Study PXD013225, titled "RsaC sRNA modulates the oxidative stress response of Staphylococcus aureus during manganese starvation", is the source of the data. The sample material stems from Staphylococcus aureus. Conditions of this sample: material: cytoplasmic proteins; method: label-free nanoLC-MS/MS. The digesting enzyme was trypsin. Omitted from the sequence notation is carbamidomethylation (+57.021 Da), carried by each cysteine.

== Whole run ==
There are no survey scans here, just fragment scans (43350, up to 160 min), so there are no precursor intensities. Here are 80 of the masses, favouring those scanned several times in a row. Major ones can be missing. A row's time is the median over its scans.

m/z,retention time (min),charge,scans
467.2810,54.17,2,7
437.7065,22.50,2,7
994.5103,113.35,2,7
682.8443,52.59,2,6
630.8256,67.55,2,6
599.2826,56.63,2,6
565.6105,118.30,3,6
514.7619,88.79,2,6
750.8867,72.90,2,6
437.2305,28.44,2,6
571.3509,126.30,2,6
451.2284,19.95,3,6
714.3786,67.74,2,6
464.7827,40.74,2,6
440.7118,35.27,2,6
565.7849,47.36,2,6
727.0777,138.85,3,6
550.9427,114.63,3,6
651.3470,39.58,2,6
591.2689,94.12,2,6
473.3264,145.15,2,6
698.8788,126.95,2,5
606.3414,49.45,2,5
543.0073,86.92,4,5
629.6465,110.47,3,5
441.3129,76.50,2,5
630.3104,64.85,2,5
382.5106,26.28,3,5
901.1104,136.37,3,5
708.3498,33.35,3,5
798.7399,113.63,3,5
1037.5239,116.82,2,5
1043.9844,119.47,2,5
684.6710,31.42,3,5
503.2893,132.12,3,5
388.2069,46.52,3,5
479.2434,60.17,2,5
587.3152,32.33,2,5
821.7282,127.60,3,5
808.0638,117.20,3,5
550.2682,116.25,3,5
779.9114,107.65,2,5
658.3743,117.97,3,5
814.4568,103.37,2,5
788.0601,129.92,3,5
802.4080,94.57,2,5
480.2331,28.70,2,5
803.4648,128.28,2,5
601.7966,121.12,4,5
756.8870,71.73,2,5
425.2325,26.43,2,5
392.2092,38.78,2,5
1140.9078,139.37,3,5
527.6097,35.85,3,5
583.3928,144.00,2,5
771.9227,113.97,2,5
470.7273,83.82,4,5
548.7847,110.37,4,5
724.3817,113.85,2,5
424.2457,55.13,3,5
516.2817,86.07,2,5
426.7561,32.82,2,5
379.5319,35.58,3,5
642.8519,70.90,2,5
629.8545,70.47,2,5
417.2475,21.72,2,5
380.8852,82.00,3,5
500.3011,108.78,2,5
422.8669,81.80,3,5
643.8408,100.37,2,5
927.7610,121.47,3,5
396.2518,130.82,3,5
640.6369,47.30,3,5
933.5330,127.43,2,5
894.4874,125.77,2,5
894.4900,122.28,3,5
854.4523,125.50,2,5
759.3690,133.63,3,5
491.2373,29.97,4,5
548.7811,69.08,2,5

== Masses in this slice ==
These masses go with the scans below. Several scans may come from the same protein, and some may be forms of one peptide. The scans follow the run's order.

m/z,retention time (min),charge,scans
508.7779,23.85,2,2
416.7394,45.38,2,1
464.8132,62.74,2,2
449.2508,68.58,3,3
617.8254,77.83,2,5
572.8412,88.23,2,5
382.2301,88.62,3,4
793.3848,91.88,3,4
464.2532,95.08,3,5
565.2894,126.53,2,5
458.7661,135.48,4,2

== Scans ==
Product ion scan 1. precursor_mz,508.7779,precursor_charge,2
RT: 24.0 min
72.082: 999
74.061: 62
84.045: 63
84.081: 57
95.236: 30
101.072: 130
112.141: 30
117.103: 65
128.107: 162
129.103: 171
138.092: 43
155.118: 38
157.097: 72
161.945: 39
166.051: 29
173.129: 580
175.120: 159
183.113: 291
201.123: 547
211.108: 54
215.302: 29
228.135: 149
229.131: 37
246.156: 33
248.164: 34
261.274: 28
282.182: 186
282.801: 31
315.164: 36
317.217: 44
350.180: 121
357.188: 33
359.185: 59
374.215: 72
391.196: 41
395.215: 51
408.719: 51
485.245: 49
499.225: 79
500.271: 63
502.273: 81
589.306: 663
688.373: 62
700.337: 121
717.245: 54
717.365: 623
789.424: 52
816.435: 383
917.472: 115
Identified fragments:
y1 175.120
y2 246.156
y3 374.215
y4 502.273
y5 589.306
y6 717.365
y6++ 359.185
y7 816.435
y7++ 408.719
y8 917.472
b2 201.123
y2-NH3 229.131
y3-NH3 357.188
y4-NH3 485.245
y6-NH3 700.337
y6-H2O++ 350.180
b2-H2O 183.113
b3-H2O 282.182
a2 173.129
int VQ 228.135
int VQS 315.164
imm V 72.082
imm T 74.061
imm Q-NH3 84.045
imm Q 101.072
Potential peptides:
1. VTVQSQQAR (confident, 99%)

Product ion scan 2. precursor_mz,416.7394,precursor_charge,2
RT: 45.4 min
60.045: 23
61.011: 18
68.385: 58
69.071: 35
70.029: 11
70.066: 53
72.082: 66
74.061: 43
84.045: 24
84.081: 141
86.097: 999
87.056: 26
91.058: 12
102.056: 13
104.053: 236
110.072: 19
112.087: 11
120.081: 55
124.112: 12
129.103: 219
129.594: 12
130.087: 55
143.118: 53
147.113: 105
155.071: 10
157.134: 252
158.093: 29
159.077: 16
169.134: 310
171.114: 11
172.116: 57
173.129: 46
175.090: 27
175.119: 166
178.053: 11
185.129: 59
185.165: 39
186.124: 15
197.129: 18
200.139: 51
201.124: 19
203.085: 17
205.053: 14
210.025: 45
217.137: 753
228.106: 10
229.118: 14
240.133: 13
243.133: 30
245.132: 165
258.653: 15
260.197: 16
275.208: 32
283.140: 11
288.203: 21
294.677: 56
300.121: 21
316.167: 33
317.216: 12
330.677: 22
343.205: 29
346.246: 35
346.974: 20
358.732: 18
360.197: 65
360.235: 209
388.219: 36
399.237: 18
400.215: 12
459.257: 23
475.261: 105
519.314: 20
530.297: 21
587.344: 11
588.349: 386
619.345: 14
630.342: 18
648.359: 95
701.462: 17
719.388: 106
Identified fragments:
y1 175.119
y3 360.235
y4 475.261
y5 588.349
y5++ 294.677
y6 719.388
y6++ 360.197
b2 245.132
y1-NH3 158.093
a2 217.137
int GK 186.124
int LD-CO 201.124
int LD 229.118
imm K-NH3 84.081
imm L/I 86.097
imm M 104.053
imm R-NH3 112.087
Potential peptides:
1. IMLDGKR (confident, 99%)

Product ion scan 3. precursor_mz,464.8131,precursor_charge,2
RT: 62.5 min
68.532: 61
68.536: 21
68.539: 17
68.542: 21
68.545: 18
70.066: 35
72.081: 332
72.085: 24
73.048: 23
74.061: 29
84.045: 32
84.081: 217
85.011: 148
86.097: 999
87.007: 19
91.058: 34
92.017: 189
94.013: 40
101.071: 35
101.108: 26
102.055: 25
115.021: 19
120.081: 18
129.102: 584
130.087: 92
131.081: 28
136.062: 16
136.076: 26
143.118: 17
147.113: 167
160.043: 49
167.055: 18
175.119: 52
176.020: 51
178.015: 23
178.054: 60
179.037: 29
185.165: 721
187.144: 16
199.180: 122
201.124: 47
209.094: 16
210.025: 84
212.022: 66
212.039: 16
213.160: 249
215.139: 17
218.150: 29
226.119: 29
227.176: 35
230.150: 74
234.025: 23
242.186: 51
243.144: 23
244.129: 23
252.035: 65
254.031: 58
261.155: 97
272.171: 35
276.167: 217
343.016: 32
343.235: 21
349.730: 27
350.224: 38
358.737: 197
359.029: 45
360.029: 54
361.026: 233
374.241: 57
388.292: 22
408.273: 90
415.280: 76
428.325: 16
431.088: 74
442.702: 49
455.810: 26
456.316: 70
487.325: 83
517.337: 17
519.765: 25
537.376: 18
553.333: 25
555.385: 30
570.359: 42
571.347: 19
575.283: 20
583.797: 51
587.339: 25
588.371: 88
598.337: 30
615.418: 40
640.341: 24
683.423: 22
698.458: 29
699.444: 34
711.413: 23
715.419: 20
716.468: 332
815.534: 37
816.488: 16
Identified fragments:
y1 147.113
y2 261.155
y3 374.241
y4 487.325
y5 615.418
y6 716.468
y6++ 358.737
y7 815.534
y7++ 408.273
b2 213.160
b5 555.385
y1-H2O 129.102
y1-NH3 130.087
y2-H2O 243.144
y2-NH3 244.129
y6-H2O 698.458
y6-NH3 699.444
y6-H2O++ 349.730
y6-NH3++ 350.224
b5-H2O 537.376
a2 185.165
prec-H2O++ 455.810
int LI-CO 199.180
int VT 201.124
int LI 227.176
int TK 230.150
int KL 242.186
int TKL 343.235
int TKLI 456.316
imm V 72.081
imm T 74.061
imm K-NH3 84.081
imm L/I 86.097
imm K 101.108
Potential peptides:
1. LVTKLINK (confident, 99%)

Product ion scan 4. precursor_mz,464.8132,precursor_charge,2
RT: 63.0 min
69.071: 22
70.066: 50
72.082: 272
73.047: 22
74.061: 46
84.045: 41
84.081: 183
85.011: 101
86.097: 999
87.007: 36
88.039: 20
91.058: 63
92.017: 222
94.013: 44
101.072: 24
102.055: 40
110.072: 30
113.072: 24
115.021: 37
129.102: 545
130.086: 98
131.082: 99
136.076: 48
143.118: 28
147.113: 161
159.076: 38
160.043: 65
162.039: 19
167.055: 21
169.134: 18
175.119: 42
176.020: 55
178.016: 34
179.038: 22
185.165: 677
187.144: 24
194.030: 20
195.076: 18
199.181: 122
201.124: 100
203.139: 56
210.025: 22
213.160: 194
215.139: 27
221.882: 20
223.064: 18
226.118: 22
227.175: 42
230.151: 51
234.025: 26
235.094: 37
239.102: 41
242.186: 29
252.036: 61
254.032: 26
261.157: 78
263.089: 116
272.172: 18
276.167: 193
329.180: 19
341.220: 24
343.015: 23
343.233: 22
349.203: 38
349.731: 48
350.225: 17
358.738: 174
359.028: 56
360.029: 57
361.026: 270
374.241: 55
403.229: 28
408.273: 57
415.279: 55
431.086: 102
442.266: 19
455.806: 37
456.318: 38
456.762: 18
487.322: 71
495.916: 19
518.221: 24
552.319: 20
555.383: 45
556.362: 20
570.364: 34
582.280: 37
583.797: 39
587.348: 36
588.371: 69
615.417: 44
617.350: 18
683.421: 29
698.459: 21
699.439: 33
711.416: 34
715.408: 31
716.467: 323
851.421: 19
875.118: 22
The same precursor as scan 3 and at about the same time. The peaks in common include that scan's y1, y2, y3, y4, y5, y6, y6++ and y7++.
Identified fragments:
y1 147.113
y2 261.157
y3 374.241
y4 487.322
y5 615.417
y6 716.467
y6++ 358.738
y7++ 408.273
b2 213.160
b5 555.383
y1-H2O 129.102
y1-NH3 130.086
y6-H2O 698.459
y6-NH3 699.439
y6-H2O++ 349.731
y6-NH3++ 350.225
a2 185.165
prec-H2O++ 455.806
int LI-CO 199.181
int VT 201.124
int LI 227.175
int TK 230.151
int KL 242.186
int LIN 341.220
int TKL 343.233
int TKLI 456.318
imm V 72.082
imm T 74.061
imm K-NH3 84.081
imm L/I 86.097
Potential peptides:
1. LVTKLINK (confident, 99%)

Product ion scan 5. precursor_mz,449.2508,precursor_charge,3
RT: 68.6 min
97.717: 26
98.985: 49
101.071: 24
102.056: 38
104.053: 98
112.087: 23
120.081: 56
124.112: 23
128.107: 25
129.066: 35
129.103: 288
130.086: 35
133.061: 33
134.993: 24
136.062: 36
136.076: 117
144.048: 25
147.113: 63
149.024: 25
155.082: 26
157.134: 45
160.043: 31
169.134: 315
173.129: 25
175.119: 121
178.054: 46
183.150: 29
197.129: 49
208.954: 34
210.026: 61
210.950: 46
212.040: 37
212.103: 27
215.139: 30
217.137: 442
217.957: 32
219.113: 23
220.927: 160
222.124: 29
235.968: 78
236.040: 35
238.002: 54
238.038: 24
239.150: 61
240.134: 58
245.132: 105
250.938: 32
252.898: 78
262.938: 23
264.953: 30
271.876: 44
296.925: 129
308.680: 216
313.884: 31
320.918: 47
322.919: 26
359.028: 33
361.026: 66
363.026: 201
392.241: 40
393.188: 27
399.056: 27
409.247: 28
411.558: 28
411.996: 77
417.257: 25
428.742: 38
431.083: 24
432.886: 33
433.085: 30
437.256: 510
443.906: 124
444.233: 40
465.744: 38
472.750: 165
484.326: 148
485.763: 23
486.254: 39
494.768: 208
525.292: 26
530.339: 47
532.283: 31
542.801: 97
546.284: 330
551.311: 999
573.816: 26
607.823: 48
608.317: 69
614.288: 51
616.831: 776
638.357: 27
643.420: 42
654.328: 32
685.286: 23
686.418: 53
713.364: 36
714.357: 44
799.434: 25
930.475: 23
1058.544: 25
Against scan 2, this peptide measures about 513.27 Da heavier. Shared peaks include that scan's b2 and y1. Shifted by that mass, divided by the ion's charge: scan 2's y5++ to 551.311 (y10++ here), y6++ to 616.831 (y11++ here).
Identified fragments:
y1 175.119
y5 532.283
y8++ 437.256
y9++ 494.768
y10++ 551.311
y11++ 616.831
y11+++ 411.558
b2 245.132
y8-NH3++ 428.742
y9-H2O++ 485.763
y9-NH3++ 486.254
y10-NH3++ 542.801
y11-H2O++ 607.823
y11-NH3++ 608.317
a2 217.137
imm Q 101.071
imm M 104.053
imm R-NH3 112.087
Potential peptides:
1. IMLDGKRGTAQR (confident, 99%)

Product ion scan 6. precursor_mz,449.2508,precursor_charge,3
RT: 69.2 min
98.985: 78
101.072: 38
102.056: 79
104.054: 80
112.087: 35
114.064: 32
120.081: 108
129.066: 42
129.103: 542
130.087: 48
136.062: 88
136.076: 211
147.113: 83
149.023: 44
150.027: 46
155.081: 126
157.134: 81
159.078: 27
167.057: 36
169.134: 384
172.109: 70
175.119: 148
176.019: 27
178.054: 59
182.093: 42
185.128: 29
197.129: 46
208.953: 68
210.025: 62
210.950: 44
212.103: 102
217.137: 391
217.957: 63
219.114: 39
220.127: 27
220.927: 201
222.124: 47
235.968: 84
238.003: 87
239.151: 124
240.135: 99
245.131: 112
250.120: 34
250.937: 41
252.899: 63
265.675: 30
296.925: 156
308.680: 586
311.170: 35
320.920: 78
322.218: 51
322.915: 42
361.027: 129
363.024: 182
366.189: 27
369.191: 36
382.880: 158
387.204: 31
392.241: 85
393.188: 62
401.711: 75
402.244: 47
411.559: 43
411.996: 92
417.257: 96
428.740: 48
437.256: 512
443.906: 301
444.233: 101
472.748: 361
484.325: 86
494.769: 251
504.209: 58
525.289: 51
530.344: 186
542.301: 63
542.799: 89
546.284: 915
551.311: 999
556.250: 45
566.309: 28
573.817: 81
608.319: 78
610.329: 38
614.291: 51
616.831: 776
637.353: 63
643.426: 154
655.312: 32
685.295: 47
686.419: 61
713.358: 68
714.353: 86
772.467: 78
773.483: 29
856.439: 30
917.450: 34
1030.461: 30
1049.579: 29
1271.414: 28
The same precursor as scan 5. The peaks in common include that scan's b2, y1, y8++, y9++, y10++, y11++ and y11+++.
Identified fragments:
y1 175.119
y8++ 437.256
y9++ 494.769
y10++ 551.311
y11++ 616.831
y11+++ 411.559
b2 245.131
y8-NH3++ 428.740
y10-H2O++ 542.301
y10-NH3++ 542.799
y11-NH3++ 608.319
a2 217.137
imm Q 101.072
imm M 104.054
imm R-NH3 112.087
Potential peptides:
1. IMLDGKRGTAQR (fairly confident, 90%)

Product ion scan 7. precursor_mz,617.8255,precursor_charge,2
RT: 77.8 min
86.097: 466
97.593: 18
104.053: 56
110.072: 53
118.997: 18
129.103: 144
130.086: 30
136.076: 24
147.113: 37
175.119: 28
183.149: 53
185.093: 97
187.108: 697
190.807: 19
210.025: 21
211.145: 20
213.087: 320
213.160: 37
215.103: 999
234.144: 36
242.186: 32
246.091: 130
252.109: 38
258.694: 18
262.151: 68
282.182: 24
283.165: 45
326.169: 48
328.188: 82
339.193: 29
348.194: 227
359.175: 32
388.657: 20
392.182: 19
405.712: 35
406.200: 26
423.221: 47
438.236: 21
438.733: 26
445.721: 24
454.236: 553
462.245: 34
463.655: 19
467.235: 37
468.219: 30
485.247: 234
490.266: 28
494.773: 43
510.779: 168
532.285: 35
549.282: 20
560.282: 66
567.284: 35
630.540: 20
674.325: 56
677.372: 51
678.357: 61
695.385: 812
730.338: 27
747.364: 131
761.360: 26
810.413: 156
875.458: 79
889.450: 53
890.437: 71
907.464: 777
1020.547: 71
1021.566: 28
Identified fragments:
y1 147.113
y2 234.144
y4 485.247
y6 695.385
y7 810.413
y7++ 405.712
y8 907.464
y8++ 454.236
y9 1020.547
y9++ 510.779
b2 215.103
b3 328.188
y1-H2O 129.103
y1-NH3 130.086
y4-H2O 467.235
y4-NH3 468.219
y6-H2O 677.372
y6-NH3 678.357
y6-H2O++ 339.193
y8-H2O 889.450
y8-NH3 890.437
y8-NH3++ 445.721
a2 187.108
int LP-CO 183.149
int PD-CO 185.093
int LP 211.145
int PD 213.087
int VL 213.160
int HN 252.109
int LPD 326.169
int LPDP 423.221
int PIHN 462.245
int PIHNS 549.282
int PDPIH 560.282
int PDPIHN 674.325
imm L/I 86.097
imm H 110.072
Potential peptides:
1. DVLPDPIHNSK (confident, 99%)

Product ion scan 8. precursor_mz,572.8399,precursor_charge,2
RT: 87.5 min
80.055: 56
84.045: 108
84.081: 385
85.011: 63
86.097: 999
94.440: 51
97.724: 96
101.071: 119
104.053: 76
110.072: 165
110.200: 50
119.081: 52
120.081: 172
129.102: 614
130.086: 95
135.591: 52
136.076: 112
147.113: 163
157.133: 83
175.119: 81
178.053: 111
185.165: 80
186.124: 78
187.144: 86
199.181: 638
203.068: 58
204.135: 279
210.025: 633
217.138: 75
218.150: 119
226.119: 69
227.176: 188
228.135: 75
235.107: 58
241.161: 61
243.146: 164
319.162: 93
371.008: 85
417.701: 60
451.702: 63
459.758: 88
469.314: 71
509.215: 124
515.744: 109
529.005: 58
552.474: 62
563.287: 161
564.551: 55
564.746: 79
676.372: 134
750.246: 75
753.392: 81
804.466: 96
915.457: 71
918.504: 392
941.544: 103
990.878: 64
Identified fragments:
y1 147.113
y2 204.135
y3 319.162
y5 563.287
y6 676.372
y7 804.466
y8 918.504
y8++ 459.758
b2 227.176
b4 469.314
b8 941.544
y1-H2O 129.102
y1-NH3 130.086
y2-H2O 186.124
a2 199.181
int IN 228.135
int NK 243.146
imm K-NH3 84.081
imm L/I 86.097
imm M 104.053
Potential peptides:
1. LINKIMLDGK (confident, 99%)

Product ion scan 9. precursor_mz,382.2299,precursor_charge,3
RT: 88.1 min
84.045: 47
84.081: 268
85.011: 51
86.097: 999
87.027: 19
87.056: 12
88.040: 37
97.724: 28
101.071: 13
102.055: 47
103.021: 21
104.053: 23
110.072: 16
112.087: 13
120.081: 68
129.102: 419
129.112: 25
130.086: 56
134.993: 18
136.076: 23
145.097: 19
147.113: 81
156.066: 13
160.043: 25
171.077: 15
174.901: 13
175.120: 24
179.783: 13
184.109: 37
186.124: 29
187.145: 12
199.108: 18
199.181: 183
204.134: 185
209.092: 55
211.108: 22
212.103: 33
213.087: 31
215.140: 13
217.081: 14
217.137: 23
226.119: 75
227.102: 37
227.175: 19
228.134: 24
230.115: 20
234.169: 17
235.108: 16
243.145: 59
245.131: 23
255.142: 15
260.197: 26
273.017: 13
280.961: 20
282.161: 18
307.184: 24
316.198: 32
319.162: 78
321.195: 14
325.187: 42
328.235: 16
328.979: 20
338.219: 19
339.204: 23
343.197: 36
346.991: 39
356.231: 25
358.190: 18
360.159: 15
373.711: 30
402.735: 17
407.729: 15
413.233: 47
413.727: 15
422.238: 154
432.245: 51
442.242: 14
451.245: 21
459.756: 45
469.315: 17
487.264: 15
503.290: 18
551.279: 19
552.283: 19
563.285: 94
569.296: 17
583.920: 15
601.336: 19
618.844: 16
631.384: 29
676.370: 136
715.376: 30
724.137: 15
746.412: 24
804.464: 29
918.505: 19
Same neutral mass as scan 8, in a different charge state. Shared peaks include that scan's y1, y2, y3, y5, y6, y7, y8 and y8++.
Identified fragments:
y1 147.113
y2 204.134
y3 319.162
y4 432.245
y5 563.285
y6 676.370
y7 804.464
y7++ 402.735
y8 918.505
y8++ 459.756
b2 227.175
b4 469.315
y1-H2O 129.102
y1-NH3 130.086
y2-H2O 186.124
y8-NH3++ 451.245
a2 199.181
int IM-CO 217.137
int IN 228.134
int NK 243.145
int IM 245.131
int INK 356.231
int MLD 360.159
imm K-NH3 84.081
imm L/I 86.097
imm N 87.056
imm D 88.040
imm M 104.053
Potential peptides:
1. LINKIMLDGK (confident, 99%)

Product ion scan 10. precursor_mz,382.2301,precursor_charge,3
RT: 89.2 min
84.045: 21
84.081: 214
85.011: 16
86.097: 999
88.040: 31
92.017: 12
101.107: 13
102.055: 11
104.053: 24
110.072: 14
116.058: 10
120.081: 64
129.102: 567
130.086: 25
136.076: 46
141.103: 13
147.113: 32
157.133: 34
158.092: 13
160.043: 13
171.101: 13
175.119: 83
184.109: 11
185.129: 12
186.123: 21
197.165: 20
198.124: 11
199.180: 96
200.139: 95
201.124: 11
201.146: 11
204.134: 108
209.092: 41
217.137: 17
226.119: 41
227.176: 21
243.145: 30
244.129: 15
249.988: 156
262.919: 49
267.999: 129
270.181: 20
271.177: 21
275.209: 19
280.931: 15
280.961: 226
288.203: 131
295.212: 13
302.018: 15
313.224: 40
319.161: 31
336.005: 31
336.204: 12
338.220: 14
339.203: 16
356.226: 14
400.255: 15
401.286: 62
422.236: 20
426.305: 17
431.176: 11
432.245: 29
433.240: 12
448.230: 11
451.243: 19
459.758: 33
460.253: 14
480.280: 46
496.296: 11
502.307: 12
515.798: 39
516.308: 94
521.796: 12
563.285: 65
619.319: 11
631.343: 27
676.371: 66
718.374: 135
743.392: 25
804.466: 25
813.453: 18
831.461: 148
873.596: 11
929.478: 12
The same precursor as scan 9. The peaks in common include scan 9's y1, y2, y3, y4, y5, y6, y7 and y8++.
Identified fragments:
y1 147.113
y2 204.134
y3 319.161
y4 432.245
y5 563.285
y6 676.371
y7 804.466
y8++ 459.758
b2 227.176
y1-H2O 129.102
y1-NH3 130.086
y2-H2O 186.123
y8-NH3++ 451.243
a2 199.180
a3 313.224
imm K-NH3 84.081
imm L/I 86.097
imm D 88.040
imm K 101.107
imm M 104.053
Potential peptides:
1. LINKIMLDGK (confident, 99%)
Looks chimeric with: LAKISDDIIR, 3+, precursor 381.90. Ions: y1 175.119, b2 185.129, y2 288.203, y3 401.286, b4 426.305, y5 631.343, y6 718.374, b7 743.392, y7 831.461

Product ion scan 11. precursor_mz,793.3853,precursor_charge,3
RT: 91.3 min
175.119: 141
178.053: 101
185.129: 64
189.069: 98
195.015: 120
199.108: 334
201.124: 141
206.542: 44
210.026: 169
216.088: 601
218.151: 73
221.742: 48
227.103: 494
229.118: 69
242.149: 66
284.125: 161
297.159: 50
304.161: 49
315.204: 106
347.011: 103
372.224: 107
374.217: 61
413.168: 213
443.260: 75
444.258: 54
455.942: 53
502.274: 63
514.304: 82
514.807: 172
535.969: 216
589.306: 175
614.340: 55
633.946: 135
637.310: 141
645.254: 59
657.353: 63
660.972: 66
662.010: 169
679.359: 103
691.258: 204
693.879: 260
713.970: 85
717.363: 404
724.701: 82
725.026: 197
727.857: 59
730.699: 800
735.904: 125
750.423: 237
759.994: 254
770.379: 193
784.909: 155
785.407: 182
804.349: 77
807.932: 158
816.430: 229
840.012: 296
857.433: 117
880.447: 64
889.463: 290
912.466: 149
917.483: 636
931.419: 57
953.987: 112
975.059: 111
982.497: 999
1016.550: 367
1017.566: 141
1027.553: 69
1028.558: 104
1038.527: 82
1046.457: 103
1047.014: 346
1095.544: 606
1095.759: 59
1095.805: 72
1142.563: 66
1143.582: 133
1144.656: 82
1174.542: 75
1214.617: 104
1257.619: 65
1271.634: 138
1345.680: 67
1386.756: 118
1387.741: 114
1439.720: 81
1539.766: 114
Against scan 1, this peptide measures about 1361.59 Da heavier. Recurring here: scan 1's y1, y3, y4, y5, y6, y7 and y8.
Identified fragments:
y1 175.119
y3 374.217
y4 502.274
y5 589.306
y6 717.363
y7 816.430
y8 917.483
y9 1016.550
y10 1144.656
y13 1386.756
y13++ 693.879
y14++ 750.423
y15++ 807.932
y16++ 889.463
y17++ 953.987
y18++ 982.497
y19++ 1047.014
y20++ 1095.544
y20+++ 730.699
b2 189.069
int PEG 284.125
int PEGE 413.168
int PEGEYD 691.258
Potential peptides:
1. GMPEGEYDLGGQKVTVQSQQAR (confident, 99%)

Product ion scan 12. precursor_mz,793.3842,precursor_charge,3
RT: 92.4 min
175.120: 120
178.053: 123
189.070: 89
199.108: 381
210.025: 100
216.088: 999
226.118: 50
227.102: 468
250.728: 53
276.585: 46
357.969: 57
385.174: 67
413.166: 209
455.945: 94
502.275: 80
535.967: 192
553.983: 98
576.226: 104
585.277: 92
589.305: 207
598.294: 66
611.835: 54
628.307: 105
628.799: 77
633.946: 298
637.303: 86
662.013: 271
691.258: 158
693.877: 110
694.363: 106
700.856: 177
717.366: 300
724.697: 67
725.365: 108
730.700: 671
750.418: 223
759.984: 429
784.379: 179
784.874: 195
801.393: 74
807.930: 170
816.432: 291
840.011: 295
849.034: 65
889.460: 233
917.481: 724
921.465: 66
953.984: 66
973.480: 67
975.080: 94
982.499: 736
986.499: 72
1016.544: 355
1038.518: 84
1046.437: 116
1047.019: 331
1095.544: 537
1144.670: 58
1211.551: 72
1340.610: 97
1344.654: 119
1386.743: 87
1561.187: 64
Same precursor as scan 11. Shared peaks include scan 11's y14++, y15++, y16++, y17++, y18++, y19++, y20++ and y20+++.
Identified fragments:
y1 175.120
y4 502.275
y5 589.305
y6 717.366
y7 816.432
y8 917.481
y9 1016.544
y13 1386.743
y13++ 693.877
y14++ 750.418
y15++ 807.930
y16++ 889.460
y17++ 953.984
y18++ 982.499
y19++ 1047.019
y20++ 1095.544
y20+++ 730.700
b2 189.070
y18-H2O++ 973.480
int PEGE 413.166
int PEGEYD 691.258
Potential peptides:
1. GMPEGEYDLGGQKVTVQSQQAR (confident, 99%)

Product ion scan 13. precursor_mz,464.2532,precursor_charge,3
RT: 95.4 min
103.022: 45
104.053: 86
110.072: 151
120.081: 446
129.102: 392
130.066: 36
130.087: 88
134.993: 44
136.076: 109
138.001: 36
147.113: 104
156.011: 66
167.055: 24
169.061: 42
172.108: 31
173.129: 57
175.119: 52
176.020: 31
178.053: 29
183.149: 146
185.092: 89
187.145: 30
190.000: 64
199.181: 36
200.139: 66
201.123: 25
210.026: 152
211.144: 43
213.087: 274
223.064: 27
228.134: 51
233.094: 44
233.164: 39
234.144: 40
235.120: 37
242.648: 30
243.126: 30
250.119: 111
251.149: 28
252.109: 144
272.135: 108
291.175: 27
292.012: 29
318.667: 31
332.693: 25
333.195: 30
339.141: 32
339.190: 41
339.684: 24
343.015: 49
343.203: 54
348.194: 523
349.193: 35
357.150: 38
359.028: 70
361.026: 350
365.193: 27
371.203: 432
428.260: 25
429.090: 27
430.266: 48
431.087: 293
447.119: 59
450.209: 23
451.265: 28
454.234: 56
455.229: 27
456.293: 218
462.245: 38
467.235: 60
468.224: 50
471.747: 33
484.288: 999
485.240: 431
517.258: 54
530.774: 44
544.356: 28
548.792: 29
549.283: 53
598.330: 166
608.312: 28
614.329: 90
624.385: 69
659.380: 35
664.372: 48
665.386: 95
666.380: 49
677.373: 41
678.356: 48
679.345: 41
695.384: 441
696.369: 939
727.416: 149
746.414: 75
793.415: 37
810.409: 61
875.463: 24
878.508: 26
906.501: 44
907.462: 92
Against scan 7, the neutral mass is about 156.10 Da heavier. Shared peaks include that scan's y1, y2, y4, y6, y7, y8 and y8++. Shifted by that mass: that scan's b2 to 371.203 (b3 here), b3 to 484.288 (b4 here).
Identified fragments:
y1 147.113
y2 234.144
y4 485.240
y4++ 243.126
y5 598.330
y6 695.384
y7 810.409
y8 907.462
y8++ 454.234
b2 272.135
b3 371.203
b4 484.288
b4++ 242.648
b5++ 291.175
b6 696.369
b7 793.415
b8 906.501
y1-H2O 129.102
y1-NH3 130.087
y4-H2O 467.235
y4-NH3 468.224
y6-H2O 677.373
y6-H2O++ 339.190
b6-H2O 678.356
b6-NH3 679.345
b6-H2O++ 339.684
a4 456.293
a8 878.508
int LP-CO 183.149
int PD-CO 185.092
int LP 211.144
int PD 213.087
int IH 251.149
int HN 252.109
int HNS 339.141
int IHN 365.193
int PIHN 462.245
imm H 110.072
Potential peptides:
1. RDVLPDPIHNSK (confident, 99%)

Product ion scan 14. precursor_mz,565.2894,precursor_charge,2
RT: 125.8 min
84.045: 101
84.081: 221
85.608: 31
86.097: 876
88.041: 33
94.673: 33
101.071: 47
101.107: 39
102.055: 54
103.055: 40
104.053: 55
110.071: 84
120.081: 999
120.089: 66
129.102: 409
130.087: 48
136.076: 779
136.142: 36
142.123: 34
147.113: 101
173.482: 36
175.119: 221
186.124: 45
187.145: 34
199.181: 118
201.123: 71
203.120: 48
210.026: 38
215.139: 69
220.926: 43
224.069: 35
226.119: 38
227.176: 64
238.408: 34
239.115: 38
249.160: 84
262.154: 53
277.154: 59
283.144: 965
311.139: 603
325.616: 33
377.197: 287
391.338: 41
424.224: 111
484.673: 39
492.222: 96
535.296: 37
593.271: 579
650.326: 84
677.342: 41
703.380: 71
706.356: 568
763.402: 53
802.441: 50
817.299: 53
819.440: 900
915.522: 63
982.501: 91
Identified fragments:
y1 175.119
y3 377.197
y4 492.222
y5 593.271
y6 706.356
y7 819.440
y8 982.501
b2 311.139
b3 424.224
a2 283.144
int IT-CO 187.145
int LI-CO 199.181
int IT 215.139
int LI 227.176
int YL-CO 249.160
int YL 277.154
imm L/I 86.097
imm D 88.041
imm M 104.053
imm F 120.081
imm Y 136.076
Potential peptides:
1. FYLITDAMR (confident, 99%)

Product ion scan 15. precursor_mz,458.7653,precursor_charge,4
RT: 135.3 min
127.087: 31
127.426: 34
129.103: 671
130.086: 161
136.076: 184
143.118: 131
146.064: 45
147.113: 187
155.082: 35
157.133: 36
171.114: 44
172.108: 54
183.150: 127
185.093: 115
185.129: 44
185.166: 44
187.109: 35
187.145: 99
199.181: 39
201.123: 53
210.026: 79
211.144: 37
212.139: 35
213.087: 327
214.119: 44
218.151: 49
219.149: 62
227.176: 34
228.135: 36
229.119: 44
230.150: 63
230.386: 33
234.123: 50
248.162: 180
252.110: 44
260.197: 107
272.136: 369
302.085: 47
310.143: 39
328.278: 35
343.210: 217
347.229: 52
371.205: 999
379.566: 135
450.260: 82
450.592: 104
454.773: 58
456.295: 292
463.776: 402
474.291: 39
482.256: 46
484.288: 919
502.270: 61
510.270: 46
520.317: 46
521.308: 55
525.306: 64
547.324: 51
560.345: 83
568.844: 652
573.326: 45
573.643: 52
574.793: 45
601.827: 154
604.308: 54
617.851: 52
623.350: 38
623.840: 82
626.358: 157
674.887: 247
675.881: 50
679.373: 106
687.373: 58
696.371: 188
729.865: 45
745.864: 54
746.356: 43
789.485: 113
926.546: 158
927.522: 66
Compared with scan 13, this peptide measures about 441.29 Da heavier. Shared peaks include that scan's b2, b3, b4, b6 and y1. Moved by the same mass, divided by the ion's charge: scan 13's y4 to 926.546 (y8 here), y4++ to 463.776 (y8++ here), y8++ to 674.887 (y12++ here).
Identified fragments:
y1 147.113
y2 248.162
y3 347.229
y7 789.485
y8 926.546
y8++ 463.776
y9++ 520.317
y10++ 568.844
y10+++ 379.566
y11++ 626.358
y12++ 674.887
y12+++ 450.260
b2 272.136
b3 371.205
b4 484.288
b6 696.371
y1-H2O 129.103
y1-NH3 130.086
y2-H2O 230.150
y8-H2O++ 454.773
y11-NH3++ 617.851
a3 343.210
a4 456.295
int LP-CO 183.150
int PD-CO 185.093
int VT 201.123
int LP 211.144
int PD 213.087
int HN 252.110
int PDP 310.143
y12+++ isotope 450.592
Potential peptides:
1. RDVLPDPIHNSKLVTK (confident, 99%)

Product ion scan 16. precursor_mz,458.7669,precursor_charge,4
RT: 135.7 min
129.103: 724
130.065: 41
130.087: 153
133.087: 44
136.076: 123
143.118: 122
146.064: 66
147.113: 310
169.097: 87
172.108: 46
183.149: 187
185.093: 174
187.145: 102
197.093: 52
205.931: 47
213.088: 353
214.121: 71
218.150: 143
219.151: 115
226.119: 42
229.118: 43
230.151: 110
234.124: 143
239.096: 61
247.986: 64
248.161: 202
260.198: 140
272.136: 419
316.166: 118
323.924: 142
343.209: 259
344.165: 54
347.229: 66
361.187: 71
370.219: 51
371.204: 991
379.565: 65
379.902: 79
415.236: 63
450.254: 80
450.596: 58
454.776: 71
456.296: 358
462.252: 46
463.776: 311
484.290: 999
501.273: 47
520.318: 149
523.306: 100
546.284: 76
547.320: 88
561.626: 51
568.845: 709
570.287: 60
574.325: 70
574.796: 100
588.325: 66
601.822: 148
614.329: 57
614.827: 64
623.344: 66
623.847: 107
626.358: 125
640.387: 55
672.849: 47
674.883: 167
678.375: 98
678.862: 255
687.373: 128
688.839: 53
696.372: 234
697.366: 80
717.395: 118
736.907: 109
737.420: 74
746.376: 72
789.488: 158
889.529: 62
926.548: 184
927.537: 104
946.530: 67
The same precursor as scan 15 and at about the same time. The peaks in common include that scan's y8, y8++, y9++, y10++, y10+++, y11++, y12++ and y12+++.
Identified fragments:
y1 147.113
y2 248.161
y3 347.229
y7 789.488
y8 926.548
y8++ 463.776
y9++ 520.318
y10++ 568.845
y10+++ 379.565
y11++ 626.358
y12++ 674.883
y12+++ 450.254
b2 272.136
b3 371.204
b4 484.290
b6 696.372
y1-H2O 129.103
y1-NH3 130.087
y2-H2O 230.151
a3 343.209
a4 456.296
int PD-CO 185.093
int PD 213.088
y10+++ isotope 379.902
Potential peptides:
1. RDVLPDPIHNSKLVTK (confident, 99%)

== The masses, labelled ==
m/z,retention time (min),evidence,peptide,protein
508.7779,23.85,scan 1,VTVQSQQAR,N-acetylglucosamine-6-phosphate deacetylase (A0A5S9I380)
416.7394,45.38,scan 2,IMLDGKR,rpsG
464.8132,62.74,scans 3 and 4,LVTKLINK,rpsG
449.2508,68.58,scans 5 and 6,IMLDGKRGTAQR,rpsG
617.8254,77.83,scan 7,DVLPDPIHNSK,rpsG
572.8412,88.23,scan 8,LINKIMLDGK,rpsG
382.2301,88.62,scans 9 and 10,LINKIMLDGK,rpsG
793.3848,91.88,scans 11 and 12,GMPEGEYDLGGQKVTVQSQQAR,N-acetylglucosamine-6-phosphate deacetylase (A0A5S9I380)
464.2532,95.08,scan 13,RDVLPDPIHNSK,rpsG
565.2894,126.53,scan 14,FYLITDAMR,N-acetylglucosamine-6-phosphate deacetylase (A0A5S9I380)
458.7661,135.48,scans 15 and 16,RDVLPDPIHNSKLVTK,rpsG

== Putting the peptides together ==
- Scans 1, 11, 12 and 14: 3 peptides of N-acetylglucosamine-6-phosphate deacetylase (TMSFP482_06510, A0A5S9I380). These scans cover residues 279-287 and 290-311 of its 393 residues.
- Scans 2, 3, 4, 5, 6, 7, 8, 9, 10, 13, 15 and 16: 7 peptides of Small ribosomal subunit protein uS7 (rpsG, P66615). These scans cover residues 10-41 of its 156 residues.